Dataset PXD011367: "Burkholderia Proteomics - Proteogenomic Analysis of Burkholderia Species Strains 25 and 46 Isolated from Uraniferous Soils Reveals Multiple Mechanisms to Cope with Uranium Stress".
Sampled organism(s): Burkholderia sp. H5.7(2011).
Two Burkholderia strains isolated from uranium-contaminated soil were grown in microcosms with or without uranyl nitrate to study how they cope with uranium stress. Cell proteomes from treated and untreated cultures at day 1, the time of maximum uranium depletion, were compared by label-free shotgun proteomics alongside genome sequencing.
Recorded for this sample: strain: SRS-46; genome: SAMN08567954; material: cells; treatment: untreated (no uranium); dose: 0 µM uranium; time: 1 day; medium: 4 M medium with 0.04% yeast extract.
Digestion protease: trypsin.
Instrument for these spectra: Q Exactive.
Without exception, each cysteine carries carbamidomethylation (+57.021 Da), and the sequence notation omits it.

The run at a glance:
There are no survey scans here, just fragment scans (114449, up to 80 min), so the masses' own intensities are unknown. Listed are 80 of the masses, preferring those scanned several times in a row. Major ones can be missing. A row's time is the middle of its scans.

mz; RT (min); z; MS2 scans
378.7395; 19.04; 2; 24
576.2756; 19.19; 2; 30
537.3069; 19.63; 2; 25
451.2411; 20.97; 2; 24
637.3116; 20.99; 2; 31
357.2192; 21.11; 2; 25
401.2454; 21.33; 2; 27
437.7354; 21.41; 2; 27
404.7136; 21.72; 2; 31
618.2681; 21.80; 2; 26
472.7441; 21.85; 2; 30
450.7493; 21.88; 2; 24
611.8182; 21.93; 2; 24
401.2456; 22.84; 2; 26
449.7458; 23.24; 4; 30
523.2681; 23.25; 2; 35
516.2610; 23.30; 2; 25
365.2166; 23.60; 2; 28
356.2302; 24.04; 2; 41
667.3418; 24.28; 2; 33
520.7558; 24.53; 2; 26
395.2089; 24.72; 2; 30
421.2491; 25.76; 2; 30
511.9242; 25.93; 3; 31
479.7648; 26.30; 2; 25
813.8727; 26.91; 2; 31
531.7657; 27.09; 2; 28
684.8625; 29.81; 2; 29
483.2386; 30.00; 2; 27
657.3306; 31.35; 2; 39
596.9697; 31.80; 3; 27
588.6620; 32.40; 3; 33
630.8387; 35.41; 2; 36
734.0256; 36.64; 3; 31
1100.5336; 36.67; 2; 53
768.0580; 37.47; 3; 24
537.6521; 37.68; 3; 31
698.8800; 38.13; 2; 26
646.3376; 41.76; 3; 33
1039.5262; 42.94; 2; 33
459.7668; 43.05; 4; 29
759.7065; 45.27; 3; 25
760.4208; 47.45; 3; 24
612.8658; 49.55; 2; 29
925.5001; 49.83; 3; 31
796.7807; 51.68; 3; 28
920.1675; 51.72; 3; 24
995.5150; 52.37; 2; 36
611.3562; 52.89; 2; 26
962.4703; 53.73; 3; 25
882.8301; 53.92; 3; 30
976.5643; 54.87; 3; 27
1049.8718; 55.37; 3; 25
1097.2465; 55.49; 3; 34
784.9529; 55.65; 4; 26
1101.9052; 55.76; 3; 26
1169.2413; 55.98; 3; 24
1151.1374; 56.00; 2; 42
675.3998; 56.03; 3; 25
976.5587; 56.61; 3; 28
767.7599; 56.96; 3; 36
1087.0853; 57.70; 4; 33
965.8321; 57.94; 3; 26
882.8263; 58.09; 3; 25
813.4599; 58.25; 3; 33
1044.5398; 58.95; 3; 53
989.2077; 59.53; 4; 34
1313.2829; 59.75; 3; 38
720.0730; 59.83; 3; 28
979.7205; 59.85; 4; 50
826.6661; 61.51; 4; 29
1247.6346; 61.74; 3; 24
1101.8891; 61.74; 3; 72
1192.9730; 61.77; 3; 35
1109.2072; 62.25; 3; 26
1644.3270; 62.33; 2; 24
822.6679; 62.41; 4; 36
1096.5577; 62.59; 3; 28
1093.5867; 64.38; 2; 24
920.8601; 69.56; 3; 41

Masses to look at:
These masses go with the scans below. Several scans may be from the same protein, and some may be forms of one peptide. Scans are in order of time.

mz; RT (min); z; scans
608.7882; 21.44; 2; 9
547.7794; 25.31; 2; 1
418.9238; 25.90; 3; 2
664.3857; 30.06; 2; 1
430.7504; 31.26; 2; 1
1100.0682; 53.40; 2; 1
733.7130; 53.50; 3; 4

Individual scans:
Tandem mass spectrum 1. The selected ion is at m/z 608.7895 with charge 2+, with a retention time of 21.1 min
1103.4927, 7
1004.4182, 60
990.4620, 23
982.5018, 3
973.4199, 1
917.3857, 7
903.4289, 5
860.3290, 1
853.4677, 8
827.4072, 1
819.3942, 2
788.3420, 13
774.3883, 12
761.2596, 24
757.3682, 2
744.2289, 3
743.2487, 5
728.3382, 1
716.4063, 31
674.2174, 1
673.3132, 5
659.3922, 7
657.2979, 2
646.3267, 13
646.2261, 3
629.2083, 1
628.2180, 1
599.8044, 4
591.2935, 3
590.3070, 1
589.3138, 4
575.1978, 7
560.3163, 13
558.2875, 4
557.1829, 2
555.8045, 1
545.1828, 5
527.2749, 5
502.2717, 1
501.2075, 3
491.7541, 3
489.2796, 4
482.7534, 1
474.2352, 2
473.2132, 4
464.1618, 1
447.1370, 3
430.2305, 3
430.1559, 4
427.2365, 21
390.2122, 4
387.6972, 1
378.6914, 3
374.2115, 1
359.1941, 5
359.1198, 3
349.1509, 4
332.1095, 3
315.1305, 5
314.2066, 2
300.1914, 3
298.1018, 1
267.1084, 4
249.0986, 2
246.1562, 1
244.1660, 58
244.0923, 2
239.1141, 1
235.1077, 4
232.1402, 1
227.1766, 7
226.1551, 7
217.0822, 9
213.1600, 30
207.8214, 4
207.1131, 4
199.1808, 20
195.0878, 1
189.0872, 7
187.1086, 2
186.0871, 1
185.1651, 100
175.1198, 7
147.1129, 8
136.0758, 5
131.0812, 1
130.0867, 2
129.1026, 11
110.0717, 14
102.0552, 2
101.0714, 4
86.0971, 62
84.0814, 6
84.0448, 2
Annotation: no ion series assigned
First choice: not identified

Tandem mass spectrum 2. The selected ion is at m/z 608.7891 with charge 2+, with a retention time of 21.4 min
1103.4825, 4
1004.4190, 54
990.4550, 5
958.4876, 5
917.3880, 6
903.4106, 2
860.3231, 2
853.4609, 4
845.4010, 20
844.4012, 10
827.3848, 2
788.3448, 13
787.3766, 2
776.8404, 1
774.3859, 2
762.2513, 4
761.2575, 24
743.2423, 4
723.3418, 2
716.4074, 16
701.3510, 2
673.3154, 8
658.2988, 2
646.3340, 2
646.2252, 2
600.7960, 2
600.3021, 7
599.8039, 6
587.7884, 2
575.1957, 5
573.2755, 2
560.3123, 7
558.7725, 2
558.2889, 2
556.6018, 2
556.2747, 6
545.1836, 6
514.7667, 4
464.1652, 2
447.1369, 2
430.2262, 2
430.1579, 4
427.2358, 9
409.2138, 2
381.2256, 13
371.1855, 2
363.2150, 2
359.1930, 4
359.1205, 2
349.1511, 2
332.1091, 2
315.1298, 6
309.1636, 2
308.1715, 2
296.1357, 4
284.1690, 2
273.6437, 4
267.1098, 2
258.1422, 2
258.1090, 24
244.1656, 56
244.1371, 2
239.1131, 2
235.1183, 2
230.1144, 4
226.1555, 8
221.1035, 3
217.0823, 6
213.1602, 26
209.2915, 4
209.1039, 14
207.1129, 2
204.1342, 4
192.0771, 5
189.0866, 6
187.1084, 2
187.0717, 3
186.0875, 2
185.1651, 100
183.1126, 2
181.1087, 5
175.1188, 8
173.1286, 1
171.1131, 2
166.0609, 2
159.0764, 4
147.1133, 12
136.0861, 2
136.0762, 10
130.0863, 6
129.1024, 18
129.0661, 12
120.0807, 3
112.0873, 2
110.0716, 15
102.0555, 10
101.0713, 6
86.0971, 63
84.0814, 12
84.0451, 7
Annotation: no ion series assigned
First choice: no peptide assigned

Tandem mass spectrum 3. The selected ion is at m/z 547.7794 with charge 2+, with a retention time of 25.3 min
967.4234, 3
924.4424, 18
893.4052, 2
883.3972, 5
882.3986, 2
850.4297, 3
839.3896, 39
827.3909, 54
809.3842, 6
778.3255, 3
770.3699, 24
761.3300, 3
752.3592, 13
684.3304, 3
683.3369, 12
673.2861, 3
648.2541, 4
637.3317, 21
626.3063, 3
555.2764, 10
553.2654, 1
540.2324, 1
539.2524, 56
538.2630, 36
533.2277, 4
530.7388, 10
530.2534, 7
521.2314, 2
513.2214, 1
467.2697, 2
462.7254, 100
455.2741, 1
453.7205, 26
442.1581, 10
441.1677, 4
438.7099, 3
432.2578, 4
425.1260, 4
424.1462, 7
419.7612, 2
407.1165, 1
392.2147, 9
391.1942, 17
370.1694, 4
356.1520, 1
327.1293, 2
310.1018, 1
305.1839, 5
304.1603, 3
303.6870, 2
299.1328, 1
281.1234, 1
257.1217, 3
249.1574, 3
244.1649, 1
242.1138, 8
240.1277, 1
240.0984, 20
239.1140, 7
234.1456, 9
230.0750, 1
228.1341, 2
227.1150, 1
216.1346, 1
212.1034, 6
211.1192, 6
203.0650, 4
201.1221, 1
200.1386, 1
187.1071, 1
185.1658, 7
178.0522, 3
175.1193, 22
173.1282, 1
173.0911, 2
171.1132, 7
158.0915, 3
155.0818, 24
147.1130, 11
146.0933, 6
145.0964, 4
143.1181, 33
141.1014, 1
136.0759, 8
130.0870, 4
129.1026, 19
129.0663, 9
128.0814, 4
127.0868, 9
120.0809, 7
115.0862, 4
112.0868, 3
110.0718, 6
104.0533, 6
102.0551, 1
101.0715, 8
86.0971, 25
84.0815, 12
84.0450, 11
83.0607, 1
Annotation:
147.1130 y(1)
234.1456 y(2)
305.1839 y(3)
392.2147 y(4)
555.2764 y(5)
683.3369 y(7)
770.3699 y(8)
827.3909 y(9)
924.4424 y(10)
462.7254 y(10)++
171.1132 b(2)
129.1026 y(1)-H2O
130.0870 y(1)-NH3
216.1346 y(2)-H2O
752.3592 y(8)-H2O
809.3842 y(9)-H2O
453.7205 y(10)-H2O++
143.1181 a(2)
101.0715 int(GA-CO)
127.0868 int(PG-CO)
129.0663 int(GA)
155.0818 int(PG)
242.1138 int(PGS)
299.1328 int(PGSG)
84.0815 immonium K-NH3
86.0971 immonium L/I
136.0759 immonium Y
First choice: GLPGSGAYSASK
Probability correct: 99%
Other candidates: none close
From: Short chain dehydrogenase family protein (DM43_5738, A0AA88Z429, Burkholderia cepacia)

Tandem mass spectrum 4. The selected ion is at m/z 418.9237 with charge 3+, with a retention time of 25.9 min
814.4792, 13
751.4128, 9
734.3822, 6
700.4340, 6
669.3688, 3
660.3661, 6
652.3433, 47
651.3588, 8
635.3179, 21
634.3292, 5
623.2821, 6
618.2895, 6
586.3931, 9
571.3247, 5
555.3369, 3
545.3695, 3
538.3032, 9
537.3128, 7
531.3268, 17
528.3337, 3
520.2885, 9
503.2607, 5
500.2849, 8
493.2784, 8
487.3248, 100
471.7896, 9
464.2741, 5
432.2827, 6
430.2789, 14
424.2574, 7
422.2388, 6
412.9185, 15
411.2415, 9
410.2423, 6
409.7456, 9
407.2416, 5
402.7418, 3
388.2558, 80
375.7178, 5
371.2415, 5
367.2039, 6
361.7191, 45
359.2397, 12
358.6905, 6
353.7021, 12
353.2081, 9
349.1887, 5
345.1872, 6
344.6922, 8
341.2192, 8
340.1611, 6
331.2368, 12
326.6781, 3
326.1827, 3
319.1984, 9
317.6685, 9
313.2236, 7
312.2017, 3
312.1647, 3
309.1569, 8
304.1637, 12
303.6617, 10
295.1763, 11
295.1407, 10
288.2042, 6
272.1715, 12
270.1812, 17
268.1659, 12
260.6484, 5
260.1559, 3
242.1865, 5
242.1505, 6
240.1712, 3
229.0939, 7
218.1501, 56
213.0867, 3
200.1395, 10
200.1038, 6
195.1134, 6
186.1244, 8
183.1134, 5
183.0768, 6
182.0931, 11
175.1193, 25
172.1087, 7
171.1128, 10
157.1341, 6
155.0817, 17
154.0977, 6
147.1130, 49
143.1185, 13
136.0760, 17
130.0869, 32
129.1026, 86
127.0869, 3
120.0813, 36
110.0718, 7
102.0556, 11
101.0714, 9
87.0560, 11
Annotation:
147.1130 y(1)
218.1501 y(2)
331.2368 y(3)
388.2558 y(4)
487.3248 y(5)
586.3931 y(6)
700.4340 y(7)
814.4792 y(8)
471.7896 y(9)++
528.3337 y(10)++
200.1038 b(2)
669.3688 b(6)
129.1026 y(1)-H2O
130.0869 y(1)-NH3
200.1395 y(2)-H2O
313.2236 y(3)-H2O
555.3369 y(11)-NH3++
182.0931 b(2)-H2O
183.0768 b(2)-NH3
295.1763 b(3)-H2O
424.2574 b(4)-NH3
537.3128 b(5)-H2O
538.3032 b(5)-NH3
651.3588 b(6)-H2O
652.3433 b(6)-NH3
326.1827 b(6)-H2O++
326.6781 b(6)-NH3++
751.4128 b(7)-NH3
375.7178 b(7)-H2O++
101.0714 a(1)
172.1087 a(2)
412.9185 precursor-H2O+++
143.1185 int(GL-CO)
171.1128 int(GL)
229.0939 int(NN)
242.1505 int(GLA)
242.1865 int(LK)
270.1812 int(VGL)
341.2192 int(VGLA)
87.0560 immonium N
First choice: QALKNNVVGLAK
Probability correct: 99%
Other candidates: none close
From: Hydrolase (C5615_26385, A0A2S8II68, Burkholderia cepacia)

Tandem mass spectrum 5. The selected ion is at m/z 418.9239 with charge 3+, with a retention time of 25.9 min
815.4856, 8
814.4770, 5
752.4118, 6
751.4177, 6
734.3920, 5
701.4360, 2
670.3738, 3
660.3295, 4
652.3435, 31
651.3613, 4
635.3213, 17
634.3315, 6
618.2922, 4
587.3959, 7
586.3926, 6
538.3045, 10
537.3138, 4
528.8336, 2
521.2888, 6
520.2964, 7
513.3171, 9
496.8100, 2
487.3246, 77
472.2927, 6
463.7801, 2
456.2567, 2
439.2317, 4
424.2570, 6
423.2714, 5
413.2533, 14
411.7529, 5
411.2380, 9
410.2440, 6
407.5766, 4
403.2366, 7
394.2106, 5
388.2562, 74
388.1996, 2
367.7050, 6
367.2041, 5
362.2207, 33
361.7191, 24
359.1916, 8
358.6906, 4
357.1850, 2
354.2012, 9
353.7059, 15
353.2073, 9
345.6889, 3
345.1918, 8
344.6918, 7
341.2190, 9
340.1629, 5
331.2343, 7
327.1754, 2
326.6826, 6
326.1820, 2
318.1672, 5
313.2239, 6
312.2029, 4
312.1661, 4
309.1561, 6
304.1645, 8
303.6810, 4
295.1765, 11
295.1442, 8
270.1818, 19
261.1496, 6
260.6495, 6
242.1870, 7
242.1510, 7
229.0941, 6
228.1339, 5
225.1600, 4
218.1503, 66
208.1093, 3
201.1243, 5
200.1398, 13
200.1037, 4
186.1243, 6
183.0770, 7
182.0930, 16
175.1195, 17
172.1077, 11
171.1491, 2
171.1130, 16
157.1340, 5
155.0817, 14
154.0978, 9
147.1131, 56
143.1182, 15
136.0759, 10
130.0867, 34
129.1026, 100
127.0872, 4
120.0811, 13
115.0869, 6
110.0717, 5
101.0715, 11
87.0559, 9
Same precursor as scan 4 and at about the same time. Recurring here: that scan's b(2), y(1), y(2), y(3), y(4), y(5), y(6) and y(8).
Annotation:
147.1131 y(1)
218.1503 y(2)
331.2343 y(3)
388.2562 y(4)
487.3246 y(5)
586.3926 y(6)
814.4770 y(8)
200.1037 b(2)
129.1026 y(1)-H2O
130.0867 y(1)-NH3
200.1398 y(2)-H2O
201.1243 y(2)-NH3
313.2239 y(3)-H2O
182.0930 b(2)-H2O
183.0770 b(2)-NH3
295.1765 b(3)-H2O
423.2714 b(4)-H2O
424.2570 b(4)-NH3
537.3138 b(5)-H2O
538.3045 b(5)-NH3
651.3613 b(6)-H2O
652.3435 b(6)-NH3
326.1820 b(6)-H2O++
751.4177 b(7)-NH3
101.0715 a(1)
172.1077 a(2)
143.1182 int(GL-CO)
171.1130 int(GL)
229.0941 int(NN)
242.1510 int(GLA)
242.1870 int(LK)
270.1818 int(VGL)
341.2190 int(VGLA)
456.2567 int(KNNV)
87.0559 immonium N
First choice: QALKNNVVGLAK
Probability correct: 99%
Other candidates: none close
From: Hydrolase (C5615_26385, A0A2S8II68, Burkholderia cepacia)

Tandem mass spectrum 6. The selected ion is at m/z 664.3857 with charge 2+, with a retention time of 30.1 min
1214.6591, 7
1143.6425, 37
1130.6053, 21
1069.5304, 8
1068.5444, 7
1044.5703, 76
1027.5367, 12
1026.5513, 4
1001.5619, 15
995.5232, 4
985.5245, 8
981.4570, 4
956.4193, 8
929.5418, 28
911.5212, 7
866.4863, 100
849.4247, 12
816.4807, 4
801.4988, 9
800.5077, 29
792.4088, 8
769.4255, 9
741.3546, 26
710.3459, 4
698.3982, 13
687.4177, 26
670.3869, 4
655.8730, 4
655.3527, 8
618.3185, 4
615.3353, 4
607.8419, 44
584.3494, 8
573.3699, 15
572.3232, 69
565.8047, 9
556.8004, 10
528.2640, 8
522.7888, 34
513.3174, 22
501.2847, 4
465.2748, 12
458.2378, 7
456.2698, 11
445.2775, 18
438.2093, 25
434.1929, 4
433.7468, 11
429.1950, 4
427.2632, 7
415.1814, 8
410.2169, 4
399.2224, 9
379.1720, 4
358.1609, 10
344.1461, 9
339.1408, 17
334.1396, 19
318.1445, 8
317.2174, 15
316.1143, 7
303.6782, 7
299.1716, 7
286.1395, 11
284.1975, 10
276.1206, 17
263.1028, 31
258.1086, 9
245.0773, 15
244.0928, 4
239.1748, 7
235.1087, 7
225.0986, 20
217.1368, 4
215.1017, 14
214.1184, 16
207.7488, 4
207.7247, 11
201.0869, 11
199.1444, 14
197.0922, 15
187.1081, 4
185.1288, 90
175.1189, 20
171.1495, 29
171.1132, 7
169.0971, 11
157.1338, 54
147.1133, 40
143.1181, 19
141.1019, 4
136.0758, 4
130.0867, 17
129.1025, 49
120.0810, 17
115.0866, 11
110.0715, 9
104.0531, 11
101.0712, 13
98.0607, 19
Annotation:
147.1133 y(1)
317.2174 y(3)
445.2775 y(4)
573.3699 y(5)
687.4177 y(6)
800.5077 y(7)
929.5418 y(8)
465.2748 y(8)++
1044.5703 y(9)
522.7888 y(9)++
1143.6425 y(10)
572.3232 y(10)++
607.8419 y(11)++
185.1288 b(2)
284.1975 b(3)
399.2224 b(4)
528.2640 b(5)
129.1025 y(1)-H2O
130.0867 y(1)-NH3
670.3869 y(6)-NH3
456.2698 y(8)-H2O++
1026.5513 y(9)-H2O
1027.5367 y(9)-NH3
157.1338 a(2)
655.8730 precursor-NH3++
143.1181 int(AV-CO)
171.1132 int(AV)
187.1081 int(VD-CO)
215.1017 int(VD)
245.0773 int(DE)
286.1395 int(AVD)
299.1716 int(QGL)
344.1461 int(VDE)
358.1609 int(DEI)
415.1814 int(AVDE)
101.0712 immonium Q
First choice: LAVDEINKQGLK
Probability correct: 99%
Other candidates: none close
From: a variant or close relative of Branched chain amino acid ABC transporter substrate-binding protein (WT26_27970, A0A1B4Q0J9, Burkholderia cepacia)

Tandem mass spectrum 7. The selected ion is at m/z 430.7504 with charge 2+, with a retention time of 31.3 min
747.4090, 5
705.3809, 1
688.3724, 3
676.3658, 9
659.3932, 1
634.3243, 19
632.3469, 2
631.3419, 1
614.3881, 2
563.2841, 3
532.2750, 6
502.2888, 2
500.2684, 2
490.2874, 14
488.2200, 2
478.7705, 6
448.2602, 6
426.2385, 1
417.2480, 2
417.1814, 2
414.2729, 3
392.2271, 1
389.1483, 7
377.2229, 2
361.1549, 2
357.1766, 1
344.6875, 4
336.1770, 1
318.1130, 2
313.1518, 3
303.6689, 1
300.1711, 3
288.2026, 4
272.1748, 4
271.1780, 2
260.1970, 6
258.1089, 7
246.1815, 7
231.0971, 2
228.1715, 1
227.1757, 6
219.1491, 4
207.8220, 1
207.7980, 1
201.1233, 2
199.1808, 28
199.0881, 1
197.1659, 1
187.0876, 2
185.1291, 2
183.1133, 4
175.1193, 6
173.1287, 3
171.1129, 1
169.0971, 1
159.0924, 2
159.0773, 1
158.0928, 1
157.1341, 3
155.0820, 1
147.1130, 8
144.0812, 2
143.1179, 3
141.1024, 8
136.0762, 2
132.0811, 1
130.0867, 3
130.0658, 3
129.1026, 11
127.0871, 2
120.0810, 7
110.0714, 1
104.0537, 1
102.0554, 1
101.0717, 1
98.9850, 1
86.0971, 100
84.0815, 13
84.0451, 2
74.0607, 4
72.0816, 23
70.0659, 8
Annotation:
147.1130 y(1)
246.1815 y(2)
377.2229 y(3)
448.2602 y(4)
563.2841 y(5)
634.3243 y(6)
747.4090 y(7)
227.1757 b(2)
129.1026 y(1)-H2O
130.0867 y(1)-NH3
228.1715 y(2)-H2O
199.1808 a(2)
157.1341 int(LA-CO)
185.1291 int(LA)
258.1089 int(ADA)
318.1130 int(DAM)
389.1483 int(ADAM)
417.1814 int(DAMV)
72.0816 immonium V
84.0815 immonium K-NH3
86.0971 immonium L/I
104.0537 immonium M
First choice: LLADAMVK
Probability correct: 99%
Other candidates: none close
From: Branched chain amino acid ABC transporter substrate-binding protein (WT26_27970, A0A1B4Q0J9, Burkholderia cepacia)

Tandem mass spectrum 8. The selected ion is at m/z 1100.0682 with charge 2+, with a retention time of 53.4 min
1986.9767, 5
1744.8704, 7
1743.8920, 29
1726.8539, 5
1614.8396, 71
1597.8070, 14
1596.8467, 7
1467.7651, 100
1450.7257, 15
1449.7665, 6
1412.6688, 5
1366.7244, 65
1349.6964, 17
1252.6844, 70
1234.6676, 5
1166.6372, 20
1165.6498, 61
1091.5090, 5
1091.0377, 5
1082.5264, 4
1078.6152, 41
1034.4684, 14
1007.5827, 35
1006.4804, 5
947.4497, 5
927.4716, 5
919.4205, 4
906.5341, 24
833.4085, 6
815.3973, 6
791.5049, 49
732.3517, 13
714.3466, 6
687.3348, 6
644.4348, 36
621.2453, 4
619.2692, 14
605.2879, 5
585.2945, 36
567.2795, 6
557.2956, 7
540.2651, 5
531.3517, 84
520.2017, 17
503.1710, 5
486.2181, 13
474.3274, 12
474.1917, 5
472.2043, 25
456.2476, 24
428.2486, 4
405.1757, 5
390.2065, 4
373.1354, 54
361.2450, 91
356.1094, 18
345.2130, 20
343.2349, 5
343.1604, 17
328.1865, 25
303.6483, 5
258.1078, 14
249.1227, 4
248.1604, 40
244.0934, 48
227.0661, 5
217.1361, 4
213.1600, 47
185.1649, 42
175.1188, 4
Annotation:
248.1604 y(2)
361.2450 y(3)
474.3274 y(4)
531.3517 y(5)
644.4348 y(6)
791.5049 y(7)
906.5341 y(8)
1007.5827 y(9)
1078.6152 y(10)
1165.6498 y(11)
1252.6844 y(12)
1366.7244 y(13)
1467.7651 y(14)
1614.8396 y(15)
1743.8920 y(16)
1986.9767 y(18)
213.1600 b(2)
328.1865 b(3)
456.2476 b(4)
585.2945 b(5)
732.3517 b(6)
833.4085 b(7)
947.4497 b(8)
1034.4684 b(9)
343.2349 y(3)-H2O
1234.6676 y(12)-H2O
1349.6964 y(13)-NH3
1449.7665 y(14)-H2O
1450.7257 y(14)-NH3
1596.8467 y(15)-H2O
1597.8070 y(15)-NH3
1726.8539 y(16)-NH3
927.4716 y(17)-H2O++
567.2795 b(5)-H2O
714.3466 b(6)-H2O
815.3973 b(7)-H2O
185.1649 a(2)
428.2486 a(4)
557.2956 a(5)
1006.4804 a(9)
244.0934 int(DQ)
249.1227 int(FT)
258.1078 int(QE)
343.1604 int(VDQ)
373.1354 int(DQE)
405.1757 int(QEF)
472.2043 int(VDQE)
520.2017 int(DQEF)
First choice: IVDQEFTNSSATDFLGILTK
Probability correct: 99%
Other candidates: none close
From: Branched chain amino acid ABC transporter substrate-binding protein (WT26_27970, A0A1B4Q0J9, Burkholderia cepacia)

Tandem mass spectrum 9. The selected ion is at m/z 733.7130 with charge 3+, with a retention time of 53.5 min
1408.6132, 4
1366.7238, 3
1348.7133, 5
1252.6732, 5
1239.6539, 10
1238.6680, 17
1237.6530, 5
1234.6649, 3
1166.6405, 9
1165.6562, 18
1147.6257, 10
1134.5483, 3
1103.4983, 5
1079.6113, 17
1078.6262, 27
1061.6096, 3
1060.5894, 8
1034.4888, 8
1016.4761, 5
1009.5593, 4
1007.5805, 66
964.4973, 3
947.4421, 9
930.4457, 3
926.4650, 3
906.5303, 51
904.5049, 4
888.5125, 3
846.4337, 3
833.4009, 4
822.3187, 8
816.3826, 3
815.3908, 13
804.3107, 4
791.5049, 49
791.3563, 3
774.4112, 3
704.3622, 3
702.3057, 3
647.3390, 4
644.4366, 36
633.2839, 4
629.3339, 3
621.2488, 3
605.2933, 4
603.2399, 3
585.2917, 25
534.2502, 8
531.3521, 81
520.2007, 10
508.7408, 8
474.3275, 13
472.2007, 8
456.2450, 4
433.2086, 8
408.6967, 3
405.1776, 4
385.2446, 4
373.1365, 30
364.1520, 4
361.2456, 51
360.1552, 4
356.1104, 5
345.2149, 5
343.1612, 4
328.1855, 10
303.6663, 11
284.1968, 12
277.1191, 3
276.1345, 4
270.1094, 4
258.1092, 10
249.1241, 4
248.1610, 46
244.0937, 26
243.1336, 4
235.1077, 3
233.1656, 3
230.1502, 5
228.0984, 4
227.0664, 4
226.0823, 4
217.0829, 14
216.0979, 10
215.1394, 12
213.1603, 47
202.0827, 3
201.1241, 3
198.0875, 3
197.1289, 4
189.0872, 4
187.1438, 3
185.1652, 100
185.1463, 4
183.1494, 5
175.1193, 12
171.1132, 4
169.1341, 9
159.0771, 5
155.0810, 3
The same neutral mass as scan 8, at another charge and at about the same time. Recurring here: that scan's y(6), y(7), y(8), y(9), y(10), y(11), y(12) and y(13).
Annotation:
248.1610 y(2)
361.2456 y(3)
474.3275 y(4)
531.3521 y(5)
644.4366 y(6)
791.5049 y(7)
906.5303 y(8)
1007.5805 y(9)
1078.6262 y(10)
1165.6562 y(11)
1252.6732 y(12)
1366.7238 y(13)
213.1603 b(2)
328.1855 b(3)
456.2450 b(4)
585.2917 b(5)
833.4009 b(7)
947.4421 b(8)
1034.4888 b(9)
1408.6132 b(13)
230.1502 y(2)-H2O
888.5125 y(8)-H2O
1060.5894 y(10)-H2O
1147.6257 y(11)-H2O
1234.6649 y(12)-H2O
1348.7133 y(13)-H2O
815.3908 b(7)-H2O
816.3826 b(7)-NH3
1016.4761 b(9)-H2O
1103.4983 b(10)-H2O
185.1652 a(2)
159.0771 int(SA)
171.1132 int(LG)
187.1438 int(LT-CO)
189.0872 int(TD-CO)
197.1289 int(LT-H2O)
198.0875 int(TN-H2O)
202.0827 int(NS)
215.1394 int(LT)
216.0979 int(TN)
217.0829 int(TD)
244.0937 int(DQ)
249.1241 int(FT)
258.1092 int(QE)
277.1191 int(EF)
284.1968 int(LGI)
343.1612 int(VDQ)
360.1552 int(NSSA)
364.1520 int(TDF)
373.1365 int(DQE)
385.2446 int(GILT)
405.1776 int(QEF)
433.2086 int(DFLG)
First choice: IVDQEFTNSSATDFLGILTK
Probability correct: 99%
Other candidates: none close
From: Branched chain amino acid ABC transporter substrate-binding protein (WT26_27970, A0A1B4Q0J9, Burkholderia cepacia)

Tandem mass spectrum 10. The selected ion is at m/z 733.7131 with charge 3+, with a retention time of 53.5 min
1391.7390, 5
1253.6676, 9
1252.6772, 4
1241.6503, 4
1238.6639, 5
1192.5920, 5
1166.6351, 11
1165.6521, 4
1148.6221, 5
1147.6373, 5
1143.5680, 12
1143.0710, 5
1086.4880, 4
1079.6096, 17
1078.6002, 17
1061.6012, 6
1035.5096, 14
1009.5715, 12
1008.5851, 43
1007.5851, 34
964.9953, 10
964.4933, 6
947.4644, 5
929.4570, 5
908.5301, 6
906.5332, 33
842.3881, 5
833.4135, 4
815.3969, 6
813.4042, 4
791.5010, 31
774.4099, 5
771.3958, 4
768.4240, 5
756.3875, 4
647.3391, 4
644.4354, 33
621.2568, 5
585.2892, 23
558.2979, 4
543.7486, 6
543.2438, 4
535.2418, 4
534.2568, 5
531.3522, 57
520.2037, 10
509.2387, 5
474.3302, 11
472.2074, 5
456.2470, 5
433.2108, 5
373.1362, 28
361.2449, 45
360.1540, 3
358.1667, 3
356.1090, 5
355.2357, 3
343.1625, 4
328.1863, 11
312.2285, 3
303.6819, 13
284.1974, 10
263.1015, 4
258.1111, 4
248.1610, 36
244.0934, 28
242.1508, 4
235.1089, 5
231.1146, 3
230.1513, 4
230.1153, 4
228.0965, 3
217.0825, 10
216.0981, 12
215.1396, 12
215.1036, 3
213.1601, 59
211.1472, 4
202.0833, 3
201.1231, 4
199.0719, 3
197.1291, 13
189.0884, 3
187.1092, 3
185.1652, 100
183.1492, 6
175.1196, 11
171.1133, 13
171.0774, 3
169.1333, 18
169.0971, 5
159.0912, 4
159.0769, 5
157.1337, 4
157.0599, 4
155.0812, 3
Same precursor as scan 9 and at about the same time. The peaks in common include that scan's y(4), y(5), y(6), y(7), y(8), y(9), y(11) and y(12).
Annotation:
248.1610 y(2)
361.2449 y(3)
474.3302 y(4)
531.3522 y(5)
644.4354 y(6)
791.5010 y(7)
906.5332 y(8)
1007.5851 y(9)
1165.6521 y(11)
1252.6772 y(12)
213.1601 b(2)
328.1863 b(3)
456.2470 b(4)
585.2892 b(5)
833.4135 b(7)
230.1513 y(2)-H2O
1061.6012 y(10)-NH3
1147.6373 y(11)-H2O
1148.6221 y(11)-NH3
815.3969 b(7)-H2O
185.1652 a(2)
159.0769 int(SA)
171.1133 int(LG)
187.1092 int(VD-CO)
189.0884 int(TD-CO)
197.1291 int(LT-H2O)
199.0719 int(TD-H2O)
202.0833 int(NS)
215.1036 int(VD)
215.1396 int(LT)
216.0981 int(TN)
217.0825 int(TD)
230.1153 int(QE-CO)
235.1089 int(DF-CO)
244.0934 int(DQ)
258.1111 int(QE)
263.1015 int(DF)
284.1974 int(LGI)
343.1625 int(VDQ)
360.1540 int(NSSA)
373.1362 int(DQE)
433.2108 int(DFLG)
472.2074 int(VDQE)
520.2037 int(DQEF)
1008.5851 y(9) iso1
First choice: IVDQEFTNSSATDFLGILTK
Probability correct: 99%
Other candidates: none close
From: Branched chain amino acid ABC transporter substrate-binding protein (WT26_27970, A0A1B4Q0J9, Burkholderia cepacia)

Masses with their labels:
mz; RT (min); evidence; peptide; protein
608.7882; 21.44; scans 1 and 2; no label; -
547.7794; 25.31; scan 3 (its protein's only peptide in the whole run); GLPGSGAYSASK; Short chain dehydrogenase family protein (A0AA88Z429) (rests on one peptide)
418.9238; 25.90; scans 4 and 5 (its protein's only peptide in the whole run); QALKNNVVGLAK; Hydrolase (A0A2S8II68) (rests on one peptide)
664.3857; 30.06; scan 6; LAVDEINKQGLK; a variant or close relative of Branched chain amino acid ABC transporter substrate-binding protein (A0A1B4Q0J9)
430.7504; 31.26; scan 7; LLADAMVK; Branched chain amino acid ABC transporter substrate-binding protein (A0A1B4Q0J9)
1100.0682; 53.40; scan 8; IVDQEFTNSSATDFLGILTK; Branched chain amino acid ABC transporter substrate-binding protein (A0A1B4Q0J9)
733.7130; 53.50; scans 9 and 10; IVDQEFTNSSATDFLGILTK; Branched chain amino acid ABC transporter substrate-binding protein (A0A1B4Q0J9)

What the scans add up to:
- Scans 6, 7, 8, 9 and 10: 3 peptides of Branched chain amino acid ABC transporter substrate-binding protein (WT26_27970, A0A1B4Q0J9, Burkholderia cepacia) or of its close relatives.